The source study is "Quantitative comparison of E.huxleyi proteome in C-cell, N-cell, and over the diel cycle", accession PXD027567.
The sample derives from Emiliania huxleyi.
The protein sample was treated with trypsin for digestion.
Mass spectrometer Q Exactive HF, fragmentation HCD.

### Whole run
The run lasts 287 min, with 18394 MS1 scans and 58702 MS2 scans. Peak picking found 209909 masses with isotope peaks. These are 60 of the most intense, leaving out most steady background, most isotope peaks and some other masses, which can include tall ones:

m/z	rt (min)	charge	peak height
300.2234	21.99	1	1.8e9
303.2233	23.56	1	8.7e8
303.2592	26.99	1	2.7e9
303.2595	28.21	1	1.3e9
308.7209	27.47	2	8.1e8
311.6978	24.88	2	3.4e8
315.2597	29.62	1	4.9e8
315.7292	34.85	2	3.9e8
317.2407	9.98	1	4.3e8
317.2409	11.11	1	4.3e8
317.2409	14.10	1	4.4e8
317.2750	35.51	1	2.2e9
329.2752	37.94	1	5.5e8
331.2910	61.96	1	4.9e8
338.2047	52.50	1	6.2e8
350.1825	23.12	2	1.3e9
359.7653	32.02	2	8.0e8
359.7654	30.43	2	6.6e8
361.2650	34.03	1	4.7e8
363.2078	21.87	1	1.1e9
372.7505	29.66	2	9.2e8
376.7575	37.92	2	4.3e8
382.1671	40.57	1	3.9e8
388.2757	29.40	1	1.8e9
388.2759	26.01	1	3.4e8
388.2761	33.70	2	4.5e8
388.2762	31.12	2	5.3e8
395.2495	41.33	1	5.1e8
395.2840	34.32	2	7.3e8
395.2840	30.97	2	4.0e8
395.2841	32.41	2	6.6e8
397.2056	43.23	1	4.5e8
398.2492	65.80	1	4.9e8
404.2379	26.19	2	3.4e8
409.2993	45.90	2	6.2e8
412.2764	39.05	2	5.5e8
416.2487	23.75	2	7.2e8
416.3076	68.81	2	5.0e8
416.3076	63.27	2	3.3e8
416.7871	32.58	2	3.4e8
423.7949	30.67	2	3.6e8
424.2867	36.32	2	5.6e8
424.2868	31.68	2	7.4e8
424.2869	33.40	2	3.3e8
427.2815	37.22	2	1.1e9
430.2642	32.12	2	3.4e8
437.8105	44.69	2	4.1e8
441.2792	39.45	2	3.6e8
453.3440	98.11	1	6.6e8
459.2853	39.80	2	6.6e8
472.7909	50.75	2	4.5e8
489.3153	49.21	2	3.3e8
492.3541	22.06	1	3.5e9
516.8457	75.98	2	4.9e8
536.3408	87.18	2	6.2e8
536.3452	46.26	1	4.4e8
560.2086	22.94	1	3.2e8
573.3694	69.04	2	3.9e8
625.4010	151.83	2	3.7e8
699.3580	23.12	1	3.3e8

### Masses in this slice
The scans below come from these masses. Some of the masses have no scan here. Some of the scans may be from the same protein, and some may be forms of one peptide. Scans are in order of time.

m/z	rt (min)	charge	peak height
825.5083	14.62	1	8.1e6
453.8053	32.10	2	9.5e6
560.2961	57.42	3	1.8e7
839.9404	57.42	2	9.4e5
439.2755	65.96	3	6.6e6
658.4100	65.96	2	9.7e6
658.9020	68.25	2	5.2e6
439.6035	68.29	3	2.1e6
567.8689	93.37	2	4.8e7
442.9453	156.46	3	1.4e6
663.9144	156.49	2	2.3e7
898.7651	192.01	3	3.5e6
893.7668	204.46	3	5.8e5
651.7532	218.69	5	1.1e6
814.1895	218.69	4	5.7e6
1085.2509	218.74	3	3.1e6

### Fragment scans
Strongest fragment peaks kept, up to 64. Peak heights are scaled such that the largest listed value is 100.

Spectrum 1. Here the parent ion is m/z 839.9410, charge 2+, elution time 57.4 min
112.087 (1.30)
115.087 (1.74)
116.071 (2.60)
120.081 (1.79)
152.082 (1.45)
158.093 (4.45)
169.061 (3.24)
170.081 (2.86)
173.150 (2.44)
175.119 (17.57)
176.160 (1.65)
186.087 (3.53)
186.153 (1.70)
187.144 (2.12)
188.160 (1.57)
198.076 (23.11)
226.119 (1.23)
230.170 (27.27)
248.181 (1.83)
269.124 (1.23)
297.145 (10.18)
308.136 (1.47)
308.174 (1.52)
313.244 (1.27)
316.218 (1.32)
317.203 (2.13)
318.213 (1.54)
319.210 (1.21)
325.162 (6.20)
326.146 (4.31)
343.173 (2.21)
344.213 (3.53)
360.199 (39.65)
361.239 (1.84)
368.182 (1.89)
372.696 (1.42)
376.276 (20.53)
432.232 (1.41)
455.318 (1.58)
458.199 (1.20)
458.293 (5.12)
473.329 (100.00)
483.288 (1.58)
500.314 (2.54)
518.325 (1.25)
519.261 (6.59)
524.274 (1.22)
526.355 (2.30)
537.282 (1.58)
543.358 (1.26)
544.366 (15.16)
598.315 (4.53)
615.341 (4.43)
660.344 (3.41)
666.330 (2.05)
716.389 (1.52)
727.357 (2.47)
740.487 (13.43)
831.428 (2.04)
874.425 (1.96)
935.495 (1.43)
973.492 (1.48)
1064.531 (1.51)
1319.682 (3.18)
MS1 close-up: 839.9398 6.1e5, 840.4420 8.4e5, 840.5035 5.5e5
Marked peaks: 112.087 (imm. R-NH3), 120.081 (imm. F), 158.093 (y1-NH3), 175.119 (y1), 230.170 (cleaved tag), 316.218 (a1), 343.173 (y3-NH3), 344.213 (b1), 360.199 (y3), 458.199 (y4-NH3), 483.288 (b2-NH3), 500.314 (b2), 537.282 (b7-H2O++), 598.315 (b3-NH3), 615.341 (b3), 660.344 (b9++), 727.357 (b4-NH3), 831.428 (precursor-NH3++), 874.425 (b5-NH3), 935.495 (y8), 973.492 (b6-NH3), 1064.531 (y9), 1319.682 (b9)
Best candidate: [TMT6plex]-NRDEFVTIDGQR - 99%
From: AMP-dependent synthetase/ligase domain-containing protein (EMIHUDRAFT_459357, R1BZG5)

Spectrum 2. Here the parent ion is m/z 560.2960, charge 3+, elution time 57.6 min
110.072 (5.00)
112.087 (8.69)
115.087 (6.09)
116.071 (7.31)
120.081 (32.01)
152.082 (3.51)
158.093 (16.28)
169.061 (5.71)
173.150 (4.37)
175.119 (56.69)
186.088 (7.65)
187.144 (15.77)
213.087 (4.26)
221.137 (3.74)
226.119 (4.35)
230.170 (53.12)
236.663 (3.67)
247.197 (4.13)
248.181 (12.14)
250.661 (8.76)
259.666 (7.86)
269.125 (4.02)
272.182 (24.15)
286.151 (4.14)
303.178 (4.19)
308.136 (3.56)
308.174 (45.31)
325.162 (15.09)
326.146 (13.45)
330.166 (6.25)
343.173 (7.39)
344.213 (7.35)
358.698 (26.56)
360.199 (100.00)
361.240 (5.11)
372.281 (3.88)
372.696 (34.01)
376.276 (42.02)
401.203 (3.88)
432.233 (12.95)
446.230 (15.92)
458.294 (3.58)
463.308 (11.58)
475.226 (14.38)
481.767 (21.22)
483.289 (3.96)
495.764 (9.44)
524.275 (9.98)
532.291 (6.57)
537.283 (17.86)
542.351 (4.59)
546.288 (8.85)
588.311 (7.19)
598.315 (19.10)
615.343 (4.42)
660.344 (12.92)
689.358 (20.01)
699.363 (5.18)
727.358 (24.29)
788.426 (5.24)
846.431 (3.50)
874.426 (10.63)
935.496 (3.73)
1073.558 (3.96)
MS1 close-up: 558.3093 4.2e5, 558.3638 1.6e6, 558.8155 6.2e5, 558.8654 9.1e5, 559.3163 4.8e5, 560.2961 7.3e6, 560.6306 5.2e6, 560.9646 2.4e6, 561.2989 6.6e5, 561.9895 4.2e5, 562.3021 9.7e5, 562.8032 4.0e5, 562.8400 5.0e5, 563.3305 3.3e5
The same neutral mass as scan 1, at another charge and at about the same time. The peaks in common include that scan's b1, b3, b9++, y1, y3 and y8.
Marked peaks: 112.087 (imm. R-NH3), 120.081 (imm. F), 158.093 (y1-NH3), 175.119 (y1), 186.088 (int GQ), 230.170 (cleaved tag), 250.661 (b2++), 286.151 (y2-NH3), 303.178 (y2), 308.174 (b3++), 330.166 (int TID), 343.173 (y3-NH3), 344.213 (b1), 360.199 (y3), 372.696 (b4++), 446.230 (b5++), 475.226 (y4), 483.289 (b2-NH3), 495.764 (b6++), 537.283 (b7-H2O++), 546.288 (b7++), 588.311 (y5), 598.315 (b3-NH3), 615.343 (b3), 660.344 (b9++), 689.358 (y6), 727.358 (b4-NH3), 788.426 (y7), 874.426 (b5-NH3), 935.496 (y8), 1073.558 (b7-H2O)
Best candidate: [TMT6plex]-NRDEFVTIDGQR - 99%
From: AMP-dependent synthetase/ligase domain-containing protein (EMIHUDRAFT_459357, R1BZG5)

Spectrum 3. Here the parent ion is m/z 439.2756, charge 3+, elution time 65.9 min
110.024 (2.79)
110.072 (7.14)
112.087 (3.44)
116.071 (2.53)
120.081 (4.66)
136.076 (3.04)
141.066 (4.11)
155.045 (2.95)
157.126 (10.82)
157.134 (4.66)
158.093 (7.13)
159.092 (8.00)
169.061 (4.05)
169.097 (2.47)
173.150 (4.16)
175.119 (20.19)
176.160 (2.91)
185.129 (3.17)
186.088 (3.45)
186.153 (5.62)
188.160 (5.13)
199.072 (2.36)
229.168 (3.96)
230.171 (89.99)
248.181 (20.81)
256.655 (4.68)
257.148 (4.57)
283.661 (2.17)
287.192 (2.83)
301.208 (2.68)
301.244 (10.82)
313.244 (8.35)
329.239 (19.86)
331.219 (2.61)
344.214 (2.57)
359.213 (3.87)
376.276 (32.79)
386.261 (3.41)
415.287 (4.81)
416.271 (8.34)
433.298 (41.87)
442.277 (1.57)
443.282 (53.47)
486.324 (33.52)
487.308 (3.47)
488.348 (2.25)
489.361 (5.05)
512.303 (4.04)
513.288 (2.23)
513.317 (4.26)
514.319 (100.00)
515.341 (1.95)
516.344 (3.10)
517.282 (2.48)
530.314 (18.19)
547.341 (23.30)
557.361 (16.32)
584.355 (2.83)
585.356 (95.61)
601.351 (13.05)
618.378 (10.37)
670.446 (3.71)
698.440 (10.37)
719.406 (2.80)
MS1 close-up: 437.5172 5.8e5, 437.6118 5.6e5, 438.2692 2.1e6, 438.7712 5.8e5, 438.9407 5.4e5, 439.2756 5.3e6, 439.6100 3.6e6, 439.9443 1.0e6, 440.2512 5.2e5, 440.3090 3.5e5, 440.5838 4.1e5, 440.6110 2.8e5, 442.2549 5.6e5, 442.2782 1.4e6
Marked peaks: 157.134 (int AI-CO), 158.093 (int NA-CO), 185.129 (int AI), 186.088 (int NA), 230.171 (cleaved tag), 301.244 (a1), 329.239 (b1), 376.276 (y1), 415.287 (a2), 416.271 (y2-NH3), 433.298 (y2), 443.282 (b2), 486.324 (a3), 514.319 (b3), 530.314 (y3-NH3), 547.341 (y3), 557.361 (a4), 585.356 (b4), 601.351 (y4-NH3), 618.378 (y4), 670.446 (a5), 698.440 (b5)
Best candidate: [TMT6plex]-VNAAIANGK[TMT6plex] - 99%
From: AMP-dependent synthetase/ligase domain-containing protein (EMIHUDRAFT_459357, R1BZG5)

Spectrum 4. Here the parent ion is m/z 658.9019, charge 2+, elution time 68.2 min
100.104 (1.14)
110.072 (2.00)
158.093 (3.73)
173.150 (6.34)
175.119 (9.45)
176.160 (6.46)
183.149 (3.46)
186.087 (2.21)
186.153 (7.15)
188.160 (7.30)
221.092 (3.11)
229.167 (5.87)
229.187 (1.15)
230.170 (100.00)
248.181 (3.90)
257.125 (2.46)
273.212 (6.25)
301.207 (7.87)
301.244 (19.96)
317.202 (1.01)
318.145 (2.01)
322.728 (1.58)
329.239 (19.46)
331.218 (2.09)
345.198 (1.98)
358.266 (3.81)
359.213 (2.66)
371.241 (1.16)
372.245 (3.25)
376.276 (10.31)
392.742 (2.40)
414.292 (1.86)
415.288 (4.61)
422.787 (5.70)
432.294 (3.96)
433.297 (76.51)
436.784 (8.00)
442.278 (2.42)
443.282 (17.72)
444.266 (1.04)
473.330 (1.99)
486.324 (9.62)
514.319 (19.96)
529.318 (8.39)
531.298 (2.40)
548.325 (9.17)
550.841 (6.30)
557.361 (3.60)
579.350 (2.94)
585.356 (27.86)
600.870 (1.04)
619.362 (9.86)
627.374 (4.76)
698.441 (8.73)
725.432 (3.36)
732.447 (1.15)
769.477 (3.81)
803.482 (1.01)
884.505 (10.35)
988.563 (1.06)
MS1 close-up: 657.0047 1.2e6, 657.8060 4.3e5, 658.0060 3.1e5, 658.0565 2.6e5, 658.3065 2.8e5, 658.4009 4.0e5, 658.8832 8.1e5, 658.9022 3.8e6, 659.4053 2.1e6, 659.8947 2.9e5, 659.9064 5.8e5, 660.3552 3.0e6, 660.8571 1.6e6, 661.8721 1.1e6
Against scan 3, this peptide measures about 0.98 Da heavier. Recurring here: scan 3's b1, b2, b3, b4, b5, y1 and y2. Shifted by that mass: scan 3's y3 to 548.325, y4 to 619.362.
Marked peaks: 158.093 (int NA-CO), 186.087 (int NA), 230.170 (cleaved tag), 257.125 (int NAA), 301.244 (a1), 329.239 (b1), 358.266 (y1-H2O), 376.276 (y1), 415.288 (a2), 433.297 (y2), 443.282 (b2), 486.324 (a3), 514.319 (b3), 531.298 (y3-NH3), 548.325 (y3), 557.361 (a4), 585.356 (b4), 619.362 (y4), 698.441 (b5), 732.447 (y5), 769.477 (b6), 803.482 (y6), 884.505 (b7), 988.563 (y8)
Best candidate: [TMT6plex]-VNAAIAN[Deamidated]GK[TMT6plex] - 99%
From: AMP-dependent synthetase/ligase domain-containing protein (EMIHUDRAFT_459357, R1BZG5)

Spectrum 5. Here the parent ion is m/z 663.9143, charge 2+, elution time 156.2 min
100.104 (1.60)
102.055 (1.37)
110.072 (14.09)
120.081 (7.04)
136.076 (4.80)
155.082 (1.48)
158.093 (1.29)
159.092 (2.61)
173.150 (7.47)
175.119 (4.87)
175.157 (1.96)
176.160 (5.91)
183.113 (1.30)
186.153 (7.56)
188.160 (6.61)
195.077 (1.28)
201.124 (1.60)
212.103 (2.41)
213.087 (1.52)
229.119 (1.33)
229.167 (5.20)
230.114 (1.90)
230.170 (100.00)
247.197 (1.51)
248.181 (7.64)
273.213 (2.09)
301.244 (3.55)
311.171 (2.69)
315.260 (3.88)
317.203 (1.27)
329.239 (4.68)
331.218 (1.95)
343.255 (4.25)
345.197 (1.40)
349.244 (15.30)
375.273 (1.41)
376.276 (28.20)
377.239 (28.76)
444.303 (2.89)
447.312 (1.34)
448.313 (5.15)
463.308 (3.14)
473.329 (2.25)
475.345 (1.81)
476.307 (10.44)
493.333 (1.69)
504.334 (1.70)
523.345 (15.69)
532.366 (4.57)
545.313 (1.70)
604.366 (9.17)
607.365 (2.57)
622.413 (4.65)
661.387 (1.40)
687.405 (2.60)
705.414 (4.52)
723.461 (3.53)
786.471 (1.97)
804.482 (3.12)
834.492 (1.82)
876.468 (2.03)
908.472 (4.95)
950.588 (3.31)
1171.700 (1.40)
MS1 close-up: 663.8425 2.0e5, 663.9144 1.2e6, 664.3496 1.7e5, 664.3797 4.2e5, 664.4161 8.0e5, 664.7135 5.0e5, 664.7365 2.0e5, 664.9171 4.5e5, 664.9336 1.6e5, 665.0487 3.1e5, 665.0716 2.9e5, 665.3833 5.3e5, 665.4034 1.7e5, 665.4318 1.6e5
Marked peaks: 120.081 (imm. F), 230.170 (cleaved tag), 349.244 (a1), 376.276 (y1), 377.239 (b1), 448.313 (a2), 476.307 (b2), 523.345 (y2), 604.366 (b3), 622.413 (y3), 687.405 (b4-H2O), 705.414 (b4), 723.461 (y4), 786.471 (b5-H2O), 804.482 (b5), 834.492 (y5-NH3), 950.588 (y6)
Best candidate: [TMT6plex]-FVQTVFK[TMT6plex] - 99%
From: AMP-dependent synthetase/ligase domain-containing protein (EMIHUDRAFT_459357, R1BZG5)

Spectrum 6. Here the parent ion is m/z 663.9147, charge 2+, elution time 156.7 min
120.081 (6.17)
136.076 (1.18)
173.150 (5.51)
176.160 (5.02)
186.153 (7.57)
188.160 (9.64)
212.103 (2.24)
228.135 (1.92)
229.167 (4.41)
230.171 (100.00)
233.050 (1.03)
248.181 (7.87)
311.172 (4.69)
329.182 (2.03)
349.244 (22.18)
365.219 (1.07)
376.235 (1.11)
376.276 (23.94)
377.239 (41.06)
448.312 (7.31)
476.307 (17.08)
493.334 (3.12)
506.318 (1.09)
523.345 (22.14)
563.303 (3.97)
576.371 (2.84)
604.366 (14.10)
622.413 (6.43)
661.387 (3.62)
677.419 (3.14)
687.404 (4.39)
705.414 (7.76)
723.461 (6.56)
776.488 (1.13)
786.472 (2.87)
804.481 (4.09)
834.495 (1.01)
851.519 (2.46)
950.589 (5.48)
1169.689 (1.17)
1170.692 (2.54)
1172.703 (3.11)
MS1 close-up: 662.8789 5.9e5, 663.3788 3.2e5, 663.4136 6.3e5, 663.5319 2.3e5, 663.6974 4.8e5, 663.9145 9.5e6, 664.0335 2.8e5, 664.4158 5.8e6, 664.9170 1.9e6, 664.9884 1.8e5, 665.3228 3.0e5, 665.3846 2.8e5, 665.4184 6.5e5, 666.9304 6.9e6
Same precursor as scan 5. The peaks in common include that scan's b3, b4, b5, y1, y2, y3, y4 and y6.
Marked peaks: 120.081 (imm. F), 228.135 (int VQ), 230.171 (cleaved tag), 311.172 (int VQT-H2O), 329.182 (int VQT), 349.244 (a1), 376.276 (y1), 377.239 (b1), 448.312 (a2), 476.307 (b2), 506.318 (y2-NH3), 523.345 (y2), 576.371 (a3), 604.366 (b3), 622.413 (y3), 677.419 (a4), 687.404 (b4-H2O), 705.414 (b4), 723.461 (y4), 776.488 (a5), 786.472 (b5-H2O), 804.481 (b5), 834.495 (y5-NH3), 851.519 (y5), 950.589 (y6)
Best candidate: [TMT6plex]-FVQTVFK[TMT6plex] - 99%
From: AMP-dependent synthetase/ligase domain-containing protein (EMIHUDRAFT_459357, R1BZG5)

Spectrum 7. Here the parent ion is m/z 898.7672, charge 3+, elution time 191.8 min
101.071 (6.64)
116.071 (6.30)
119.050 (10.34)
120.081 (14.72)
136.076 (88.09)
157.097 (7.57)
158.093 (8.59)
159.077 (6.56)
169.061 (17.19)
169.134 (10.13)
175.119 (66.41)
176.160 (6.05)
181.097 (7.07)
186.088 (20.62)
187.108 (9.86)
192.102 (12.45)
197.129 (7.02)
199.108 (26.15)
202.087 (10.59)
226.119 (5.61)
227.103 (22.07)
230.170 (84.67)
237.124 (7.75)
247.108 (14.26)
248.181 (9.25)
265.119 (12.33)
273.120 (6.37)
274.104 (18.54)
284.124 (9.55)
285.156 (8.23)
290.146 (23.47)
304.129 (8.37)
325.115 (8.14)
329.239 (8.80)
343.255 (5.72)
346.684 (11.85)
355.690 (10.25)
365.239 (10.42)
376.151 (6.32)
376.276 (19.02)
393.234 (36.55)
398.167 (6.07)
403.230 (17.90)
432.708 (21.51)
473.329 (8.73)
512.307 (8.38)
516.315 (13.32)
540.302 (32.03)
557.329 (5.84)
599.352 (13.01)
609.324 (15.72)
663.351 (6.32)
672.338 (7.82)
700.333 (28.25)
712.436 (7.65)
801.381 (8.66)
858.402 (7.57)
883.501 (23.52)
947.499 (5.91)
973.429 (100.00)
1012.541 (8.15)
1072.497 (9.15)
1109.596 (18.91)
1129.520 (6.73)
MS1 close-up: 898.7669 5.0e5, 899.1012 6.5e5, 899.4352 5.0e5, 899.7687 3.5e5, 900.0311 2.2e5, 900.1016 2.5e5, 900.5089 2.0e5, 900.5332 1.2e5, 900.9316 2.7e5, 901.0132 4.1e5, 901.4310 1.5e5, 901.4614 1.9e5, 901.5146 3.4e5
Marked peaks: 101.071 (imm. Q), 120.081 (imm. F), 136.076 (imm. Y), 157.097 (int VG), 158.093 (y1-NH3), 159.077 (int TG), 175.119 (y1), 181.097 (int TP-H2O), 186.088 (int GQ), 199.108 (int TP), 227.103 (int PE), 230.170 (cleaved tag), 237.124 (int YT-CO), 247.108 (int YT-H2O), 265.119 (int YT), 273.120 (y2-NH3), 274.104 (int TGD), 284.124 (int PEG), 285.156 (int VGQ), 290.146 (y2), 365.239 (a1), 393.234 (b1), 398.167 (int PEGN), 403.230 (y3), 512.307 (a2), 516.315 (y4), 540.302 (b2), 599.352 (y5-CH4SO), 663.351 (y5), 672.338 (a3), 700.333 (b3), 712.436 (y6-CH4SO), 801.381 (b4), 858.402 (b5), 883.501 (y8-CH4SO), 947.499 (y8), 973.429 (b6), 1012.541 (y9-CH4SO), 1072.497 (b7), 1109.596 (y10-CH4SO), 1129.520 (b8)
Best candidate: [TMT6plex]-YFC[Carbamidomethyl]TGDVGQYTPEGNLM[Oxidation]IIDR - 99%
From: AMP-dependent synthetase/ligase domain-containing protein (EMIHUDRAFT_459357, R1BZG5)

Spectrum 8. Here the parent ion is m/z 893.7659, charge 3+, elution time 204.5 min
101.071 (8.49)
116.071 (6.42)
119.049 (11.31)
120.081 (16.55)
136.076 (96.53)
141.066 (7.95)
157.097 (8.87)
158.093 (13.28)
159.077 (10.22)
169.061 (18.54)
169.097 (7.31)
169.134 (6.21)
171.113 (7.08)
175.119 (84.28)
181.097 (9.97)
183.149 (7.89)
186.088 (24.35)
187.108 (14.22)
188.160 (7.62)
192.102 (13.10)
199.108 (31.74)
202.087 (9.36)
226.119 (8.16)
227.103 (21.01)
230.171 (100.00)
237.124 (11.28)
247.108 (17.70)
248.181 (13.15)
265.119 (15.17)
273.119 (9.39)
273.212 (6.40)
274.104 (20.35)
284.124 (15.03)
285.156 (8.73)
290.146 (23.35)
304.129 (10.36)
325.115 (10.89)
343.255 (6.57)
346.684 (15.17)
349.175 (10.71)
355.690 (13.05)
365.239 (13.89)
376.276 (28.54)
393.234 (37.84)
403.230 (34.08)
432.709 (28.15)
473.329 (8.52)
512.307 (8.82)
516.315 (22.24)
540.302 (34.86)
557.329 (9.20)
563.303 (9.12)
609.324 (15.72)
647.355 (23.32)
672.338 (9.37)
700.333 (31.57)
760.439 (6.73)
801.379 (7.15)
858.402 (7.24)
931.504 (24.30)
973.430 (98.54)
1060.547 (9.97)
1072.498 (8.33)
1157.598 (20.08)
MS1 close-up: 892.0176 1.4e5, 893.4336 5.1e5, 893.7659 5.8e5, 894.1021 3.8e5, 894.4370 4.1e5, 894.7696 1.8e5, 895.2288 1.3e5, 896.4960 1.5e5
Marked peaks: 101.071 (imm. Q), 120.081 (imm. F), 136.076 (imm. Y), 141.066 (int TG-H2O), 157.097 (int VG), 158.093 (y1-NH3), 159.077 (int TG), 171.113 (int TP-CO), 175.119 (y1), 181.097 (int TP-H2O), 186.088 (int GQ), 199.108 (int TP), 227.103 (int PE), 230.171 (cleaved tag), 237.124 (int YT-CO), 247.108 (int YT-H2O), 265.119 (int YT), 273.119 (y2-NH3), 274.104 (int TGD), 284.124 (int PEG), 285.156 (int VGQ), 290.146 (y2), 365.239 (a1), 393.234 (b1), 403.230 (y3), 512.307 (a2), 516.315 (y4), 540.302 (b2), 647.355 (y5), 672.338 (a3), 700.333 (b3), 760.439 (y6), 801.379 (b4), 858.402 (b5), 931.504 (y8), 973.430 (b6), 1060.547 (y9), 1072.498 (b7), 1157.598 (y10)
Best candidate: [TMT6plex]-YFC[Carbamidomethyl]TGDVGQYTPEGNLMIIDR selected as M+1 - 98%
From: AMP-dependent synthetase/ligase domain-containing protein (EMIHUDRAFT_459357, R1BZG5)

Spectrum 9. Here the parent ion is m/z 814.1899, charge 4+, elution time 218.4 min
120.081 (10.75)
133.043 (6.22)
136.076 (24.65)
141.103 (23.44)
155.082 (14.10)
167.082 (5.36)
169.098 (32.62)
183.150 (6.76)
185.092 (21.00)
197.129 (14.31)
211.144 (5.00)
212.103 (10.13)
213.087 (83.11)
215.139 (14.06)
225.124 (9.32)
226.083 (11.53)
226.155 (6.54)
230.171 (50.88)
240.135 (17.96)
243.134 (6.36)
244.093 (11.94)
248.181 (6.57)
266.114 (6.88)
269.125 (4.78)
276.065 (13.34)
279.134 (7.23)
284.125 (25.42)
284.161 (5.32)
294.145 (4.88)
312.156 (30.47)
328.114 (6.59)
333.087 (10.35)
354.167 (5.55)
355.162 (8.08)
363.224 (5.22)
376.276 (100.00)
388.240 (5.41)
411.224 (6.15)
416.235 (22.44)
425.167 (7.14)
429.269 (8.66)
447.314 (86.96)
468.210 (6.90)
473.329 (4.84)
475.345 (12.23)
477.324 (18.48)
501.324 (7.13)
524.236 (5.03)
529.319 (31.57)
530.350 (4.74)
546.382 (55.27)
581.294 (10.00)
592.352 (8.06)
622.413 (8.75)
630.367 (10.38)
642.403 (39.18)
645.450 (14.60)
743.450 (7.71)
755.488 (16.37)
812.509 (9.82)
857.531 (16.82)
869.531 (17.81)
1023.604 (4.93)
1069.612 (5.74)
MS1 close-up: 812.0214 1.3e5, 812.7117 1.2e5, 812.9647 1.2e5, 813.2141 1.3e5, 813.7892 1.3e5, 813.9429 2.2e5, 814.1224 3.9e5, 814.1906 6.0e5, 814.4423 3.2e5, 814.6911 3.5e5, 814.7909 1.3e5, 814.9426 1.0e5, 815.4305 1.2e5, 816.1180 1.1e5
Marked peaks: 133.043 (imm. C(cam)), 136.076 (imm. Y), 141.103 (int PA-CO), 155.082 (int GP), 169.098 (int PA), 185.092 (int DP-CO), 212.103 (int GGP), 213.087 (int DP), 215.139 (int EI-CO), 225.124 (int EI-H2O), 230.171 (cleaved tag), 240.135 (int PAA), 243.134 (int EI), 269.125 (int GGPG), 276.065 (int C[Carbamidomethyl]D), 284.125 (int DPA), 312.156 (int VDP), 328.114 (int DPD), 333.087 (int C[Carbamidomethyl]DG), 355.162 (int DPAA), 376.276 (y1), 388.240 (a2), 411.224 (int PDVV), 416.235 (b2), 425.167 (int PDPD), 429.269 (y6++), 447.314 (y2), 501.324 (a3), 524.236 (int PDPDV), 529.319 (b3), 546.382 (y3), 642.403 (b4), 645.450 (y4), 743.450 (y5-NH3), 755.488 (b5), 812.509 (b6), 857.531 (y6), 869.531 (b7), 1023.604 (b9), 1069.612 (y8)
Best candidate: [TMT6plex]-GEILIGGPGVC[Carbamidomethyl]DGYLVDPAAPDPDVVAK[TMT6plex] selected as M+1 - 90%
From: AMP-dependent synthetase/ligase domain-containing protein (EMIHUDRAFT_459357, R1BZG5)

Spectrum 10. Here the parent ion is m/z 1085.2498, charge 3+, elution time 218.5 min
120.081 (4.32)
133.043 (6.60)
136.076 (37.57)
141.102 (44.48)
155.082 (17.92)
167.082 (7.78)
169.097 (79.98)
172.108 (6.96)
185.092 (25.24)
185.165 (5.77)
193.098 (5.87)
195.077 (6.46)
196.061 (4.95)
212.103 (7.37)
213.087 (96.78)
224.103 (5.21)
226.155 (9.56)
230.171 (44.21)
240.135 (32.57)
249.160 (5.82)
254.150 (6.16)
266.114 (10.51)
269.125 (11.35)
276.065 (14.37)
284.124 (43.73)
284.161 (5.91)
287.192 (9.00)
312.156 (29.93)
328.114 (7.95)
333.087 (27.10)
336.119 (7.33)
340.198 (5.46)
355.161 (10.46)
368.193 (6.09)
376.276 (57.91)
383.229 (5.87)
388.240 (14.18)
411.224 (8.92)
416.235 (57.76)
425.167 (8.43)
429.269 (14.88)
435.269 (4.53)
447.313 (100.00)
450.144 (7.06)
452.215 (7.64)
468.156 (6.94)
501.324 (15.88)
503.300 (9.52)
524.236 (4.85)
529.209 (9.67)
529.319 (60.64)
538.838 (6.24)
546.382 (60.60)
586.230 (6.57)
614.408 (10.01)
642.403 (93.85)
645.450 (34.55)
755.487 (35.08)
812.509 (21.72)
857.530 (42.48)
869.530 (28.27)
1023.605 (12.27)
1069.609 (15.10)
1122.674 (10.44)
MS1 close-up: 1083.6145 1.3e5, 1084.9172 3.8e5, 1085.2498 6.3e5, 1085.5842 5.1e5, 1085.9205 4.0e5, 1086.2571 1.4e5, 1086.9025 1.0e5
Marked peaks: 133.043 (imm. C(cam)), 136.076 (imm. Y), 141.102 (int PA-CO), 155.082 (int GP), 169.097 (int PA), 185.092 (int DP-CO), 212.103 (int GGP), 213.087 (int DP), 230.171 (cleaved tag), 240.135 (int PAA), 254.150 (int PGV), 269.125 (int GGPG), 276.065 (int C[Carbamidomethyl]D), 284.124 (int DPA), 287.192 (b1), 312.156 (int VDP), 328.114 (int DPD), 333.087 (int C[Carbamidomethyl]DG), 336.119 (int DGY), 355.161 (int DPAA), 376.276 (y1), 388.240 (a2), 411.224 (int PDVV), 416.235 (b2), 425.167 (int PDPD), 429.269 (y6++), 447.313 (y2), 452.215 (int PAAPD), 501.324 (a3), 524.236 (int PDPDV), 529.209 (int PGVC[Carbamidomethyl]D), 529.319 (b3), 546.382 (y3), 586.230 (int PGVC[Carbamidomethyl]DG), 614.408 (a4), 642.403 (b4), 645.450 (y4), 755.487 (b5), 812.509 (b6), 857.530 (y6), 869.530 (b7), 1023.605 (b9), 1069.609 (y8), 1122.674 (b10)
Best candidate: [TMT6plex]-GEILIGGPGVC[Carbamidomethyl]DGYLVDPAAPDPDVVAK[TMT6plex] selected as M+1 - 99%
From: AMP-dependent synthetase/ligase domain-containing protein (EMIHUDRAFT_459357, R1BZG5)

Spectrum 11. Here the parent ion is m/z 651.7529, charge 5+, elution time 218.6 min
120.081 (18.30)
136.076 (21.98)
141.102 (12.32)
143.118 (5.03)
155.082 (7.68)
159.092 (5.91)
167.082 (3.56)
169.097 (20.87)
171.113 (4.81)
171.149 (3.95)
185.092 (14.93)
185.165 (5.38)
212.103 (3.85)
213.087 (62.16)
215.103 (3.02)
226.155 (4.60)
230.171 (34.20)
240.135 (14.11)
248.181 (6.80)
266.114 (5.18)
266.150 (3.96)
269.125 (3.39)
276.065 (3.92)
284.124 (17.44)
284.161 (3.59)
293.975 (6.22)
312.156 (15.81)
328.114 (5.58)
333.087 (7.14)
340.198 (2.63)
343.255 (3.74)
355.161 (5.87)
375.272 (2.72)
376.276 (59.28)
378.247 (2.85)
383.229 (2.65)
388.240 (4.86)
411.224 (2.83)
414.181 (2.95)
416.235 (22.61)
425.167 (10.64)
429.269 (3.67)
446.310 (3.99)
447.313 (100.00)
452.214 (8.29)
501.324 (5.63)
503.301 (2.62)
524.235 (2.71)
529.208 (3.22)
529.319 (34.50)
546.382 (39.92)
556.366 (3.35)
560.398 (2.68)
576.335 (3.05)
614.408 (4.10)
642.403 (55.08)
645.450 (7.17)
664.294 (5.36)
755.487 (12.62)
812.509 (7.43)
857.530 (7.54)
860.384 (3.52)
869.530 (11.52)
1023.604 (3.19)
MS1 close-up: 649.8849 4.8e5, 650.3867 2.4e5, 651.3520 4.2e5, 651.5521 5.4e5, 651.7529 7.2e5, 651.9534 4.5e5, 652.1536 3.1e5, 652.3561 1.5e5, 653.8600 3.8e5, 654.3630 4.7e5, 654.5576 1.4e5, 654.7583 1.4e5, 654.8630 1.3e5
Marked peaks: 136.076 (imm. Y), 141.102 (int PA-CO), 143.118 (int IG-CO), 155.082 (int GP), 169.097 (int PA), 171.113 (int IG), 185.092 (int DP-CO), 212.103 (int GGP), 213.087 (int DP), 215.103 (int VD), 230.171 (cleaved tag), 240.135 (int PAA), 269.125 (int GGPG), 276.065 (int C[Carbamidomethyl]D), 284.124 (int DPA), 312.156 (int VDP), 328.114 (int DPD), 333.087 (int C[Carbamidomethyl]DG), 355.161 (int DPAA), 376.276 (y1), 388.240 (a2), 411.224 (int PDVV), 414.181 (int PGVC[Carbamidomethyl]), 416.235 (b2), 425.167 (int PDPD), 429.269 (y6++), 447.313 (y2), 452.214 (int PAAPD), 501.324 (a3), 524.235 (int PDPDV), 529.208 (int PGVC[Carbamidomethyl]D), 529.319 (b3), 546.382 (y3), 614.408 (a4), 642.403 (b4), 645.450 (y4), 755.487 (b5), 812.509 (b6), 857.530 (y6), 869.530 (b7), 1023.604 (b9)
Best candidate: [TMT6plex]-GEILIGGPGVC[Carbamidomethyl]DGYLVDPAAPDPDVVAK[TMT6plex] selected as M+2 - 90%
From: AMP-dependent synthetase/ligase domain-containing protein (EMIHUDRAFT_459357, R1BZG5)

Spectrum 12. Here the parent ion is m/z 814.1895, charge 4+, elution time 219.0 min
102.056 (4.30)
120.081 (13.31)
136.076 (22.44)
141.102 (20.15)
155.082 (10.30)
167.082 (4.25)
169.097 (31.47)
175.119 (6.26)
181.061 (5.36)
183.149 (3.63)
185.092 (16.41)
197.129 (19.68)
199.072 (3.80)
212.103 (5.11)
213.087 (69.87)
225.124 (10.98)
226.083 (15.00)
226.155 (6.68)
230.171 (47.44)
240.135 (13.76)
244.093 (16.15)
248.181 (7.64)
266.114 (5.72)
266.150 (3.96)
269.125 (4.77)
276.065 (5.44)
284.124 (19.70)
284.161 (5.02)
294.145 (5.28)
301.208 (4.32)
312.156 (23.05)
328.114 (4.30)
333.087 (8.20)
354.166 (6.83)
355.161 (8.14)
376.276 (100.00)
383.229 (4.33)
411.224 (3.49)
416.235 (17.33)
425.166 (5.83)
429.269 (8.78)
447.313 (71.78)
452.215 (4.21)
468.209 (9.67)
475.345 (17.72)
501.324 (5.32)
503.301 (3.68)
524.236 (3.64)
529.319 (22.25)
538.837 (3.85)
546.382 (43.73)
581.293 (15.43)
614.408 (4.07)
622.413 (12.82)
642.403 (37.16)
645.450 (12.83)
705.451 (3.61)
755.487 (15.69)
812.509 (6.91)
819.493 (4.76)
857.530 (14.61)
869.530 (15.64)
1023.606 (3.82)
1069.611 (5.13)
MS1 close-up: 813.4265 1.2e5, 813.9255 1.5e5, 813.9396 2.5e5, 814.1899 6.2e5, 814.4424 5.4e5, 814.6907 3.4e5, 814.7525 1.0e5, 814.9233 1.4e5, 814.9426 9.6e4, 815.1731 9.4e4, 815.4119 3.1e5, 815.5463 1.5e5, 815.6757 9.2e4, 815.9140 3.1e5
Marked peaks: 102.056 (imm. E), 136.076 (imm. Y), 141.102 (int PA-CO), 155.082 (int GP), 169.097 (int PA), 185.092 (int DP-CO), 212.103 (int GGP), 213.087 (int DP), 230.171 (cleaved tag), 240.135 (int PAA), 269.125 (int GGPG), 276.065 (int C[Carbamidomethyl]D), 284.124 (int DPA), 312.156 (int VDP), 328.114 (int DPD), 333.087 (int C[Carbamidomethyl]DG), 355.161 (int DPAA), 376.276 (y1), 411.224 (int PDVV), 416.235 (b2), 425.166 (int PDPD), 429.269 (y6++), 447.313 (y2), 452.215 (int PAAPD), 501.324 (a3), 524.236 (int PDPDV), 529.319 (b3), 546.382 (y3), 614.408 (a4), 642.403 (b4), 645.450 (y4), 755.487 (b5), 812.509 (b6), 857.530 (y6), 869.530 (b7), 1023.606 (b9), 1069.611 (y8)
Best candidate: [TMT6plex]-GEILIGGPGVC[Carbamidomethyl]DGYLVDPAAPDPDVVAK[TMT6plex] selected as M+1 - 90%
From: AMP-dependent synthetase/ligase domain-containing protein (EMIHUDRAFT_459357, R1BZG5)

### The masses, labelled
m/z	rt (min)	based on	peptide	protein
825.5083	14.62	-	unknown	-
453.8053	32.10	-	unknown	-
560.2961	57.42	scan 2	[TMT6plex]-NRDEFVTIDGQR	AMP-dependent synthetase/ligase domain-containing protein (R1BZG5)
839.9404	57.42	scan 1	[TMT6plex]-NRDEFVTIDGQR	AMP-dependent synthetase/ligase domain-containing protein (R1BZG5)
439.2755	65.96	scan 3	[TMT6plex]-VNAAIANGK[TMT6plex]	AMP-dependent synthetase/ligase domain-containing protein (R1BZG5)
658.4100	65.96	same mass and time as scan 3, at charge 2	[TMT6plex]-VNAAIANGK[TMT6plex]	AMP-dependent synthetase/ligase domain-containing protein (R1BZG5)
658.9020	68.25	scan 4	[TMT6plex]-VNAAIAN[Deamidated]GK[TMT6plex]	AMP-dependent synthetase/ligase domain-containing protein (R1BZG5)
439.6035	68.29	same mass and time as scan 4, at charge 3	[TMT6plex]-VNAAIAN[Deamidated]GK[TMT6plex]	AMP-dependent synthetase/ligase domain-containing protein (R1BZG5)
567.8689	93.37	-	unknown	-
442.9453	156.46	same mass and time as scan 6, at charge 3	[TMT6plex]-FVQTVFK[TMT6plex]	AMP-dependent synthetase/ligase domain-containing protein (R1BZG5)
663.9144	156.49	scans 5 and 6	[TMT6plex]-FVQTVFK[TMT6plex]	AMP-dependent synthetase/ligase domain-containing protein (R1BZG5)
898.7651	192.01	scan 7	[TMT6plex]-YFC[Carbamidomethyl]TGDVGQYTPEGNLM[Oxidation]IIDR	AMP-dependent synthetase/ligase domain-containing protein (R1BZG5)
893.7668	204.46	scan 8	[TMT6plex]-YFC[Carbamidomethyl]TGDVGQYTPEGNLMIIDR selected as M+1	AMP-dependent synthetase/ligase domain-containing protein (R1BZG5)
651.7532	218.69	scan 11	[TMT6plex]-GEILIGGPGVC[Carbamidomethyl]DGYLVDPAAPDPDVVAK[TMT6plex] selected as M+2	AMP-dependent synthetase/ligase domain-containing protein (R1BZG5)
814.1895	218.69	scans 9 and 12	[TMT6plex]-GEILIGGPGVC[Carbamidomethyl]DGYLVDPAAPDPDVVAK[TMT6plex] selected as M+1	AMP-dependent synthetase/ligase domain-containing protein (R1BZG5)
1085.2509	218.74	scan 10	[TMT6plex]-GEILIGGPGVC[Carbamidomethyl]DGYLVDPAAPDPDVVAK[TMT6plex] selected as M+1	AMP-dependent synthetase/ligase domain-containing protein (R1BZG5)

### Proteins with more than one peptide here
- Scans 1, 2, 3, 4, 5, 6, 7, 8, 9, 10, 11 and 12: 5 peptides of AMP-dependent synthetase/ligase domain-containing protein (EMIHUDRAFT_459357, R1BZG5). These scans cover residues 293-301, 322-328 and 374-434 of its 573 residues.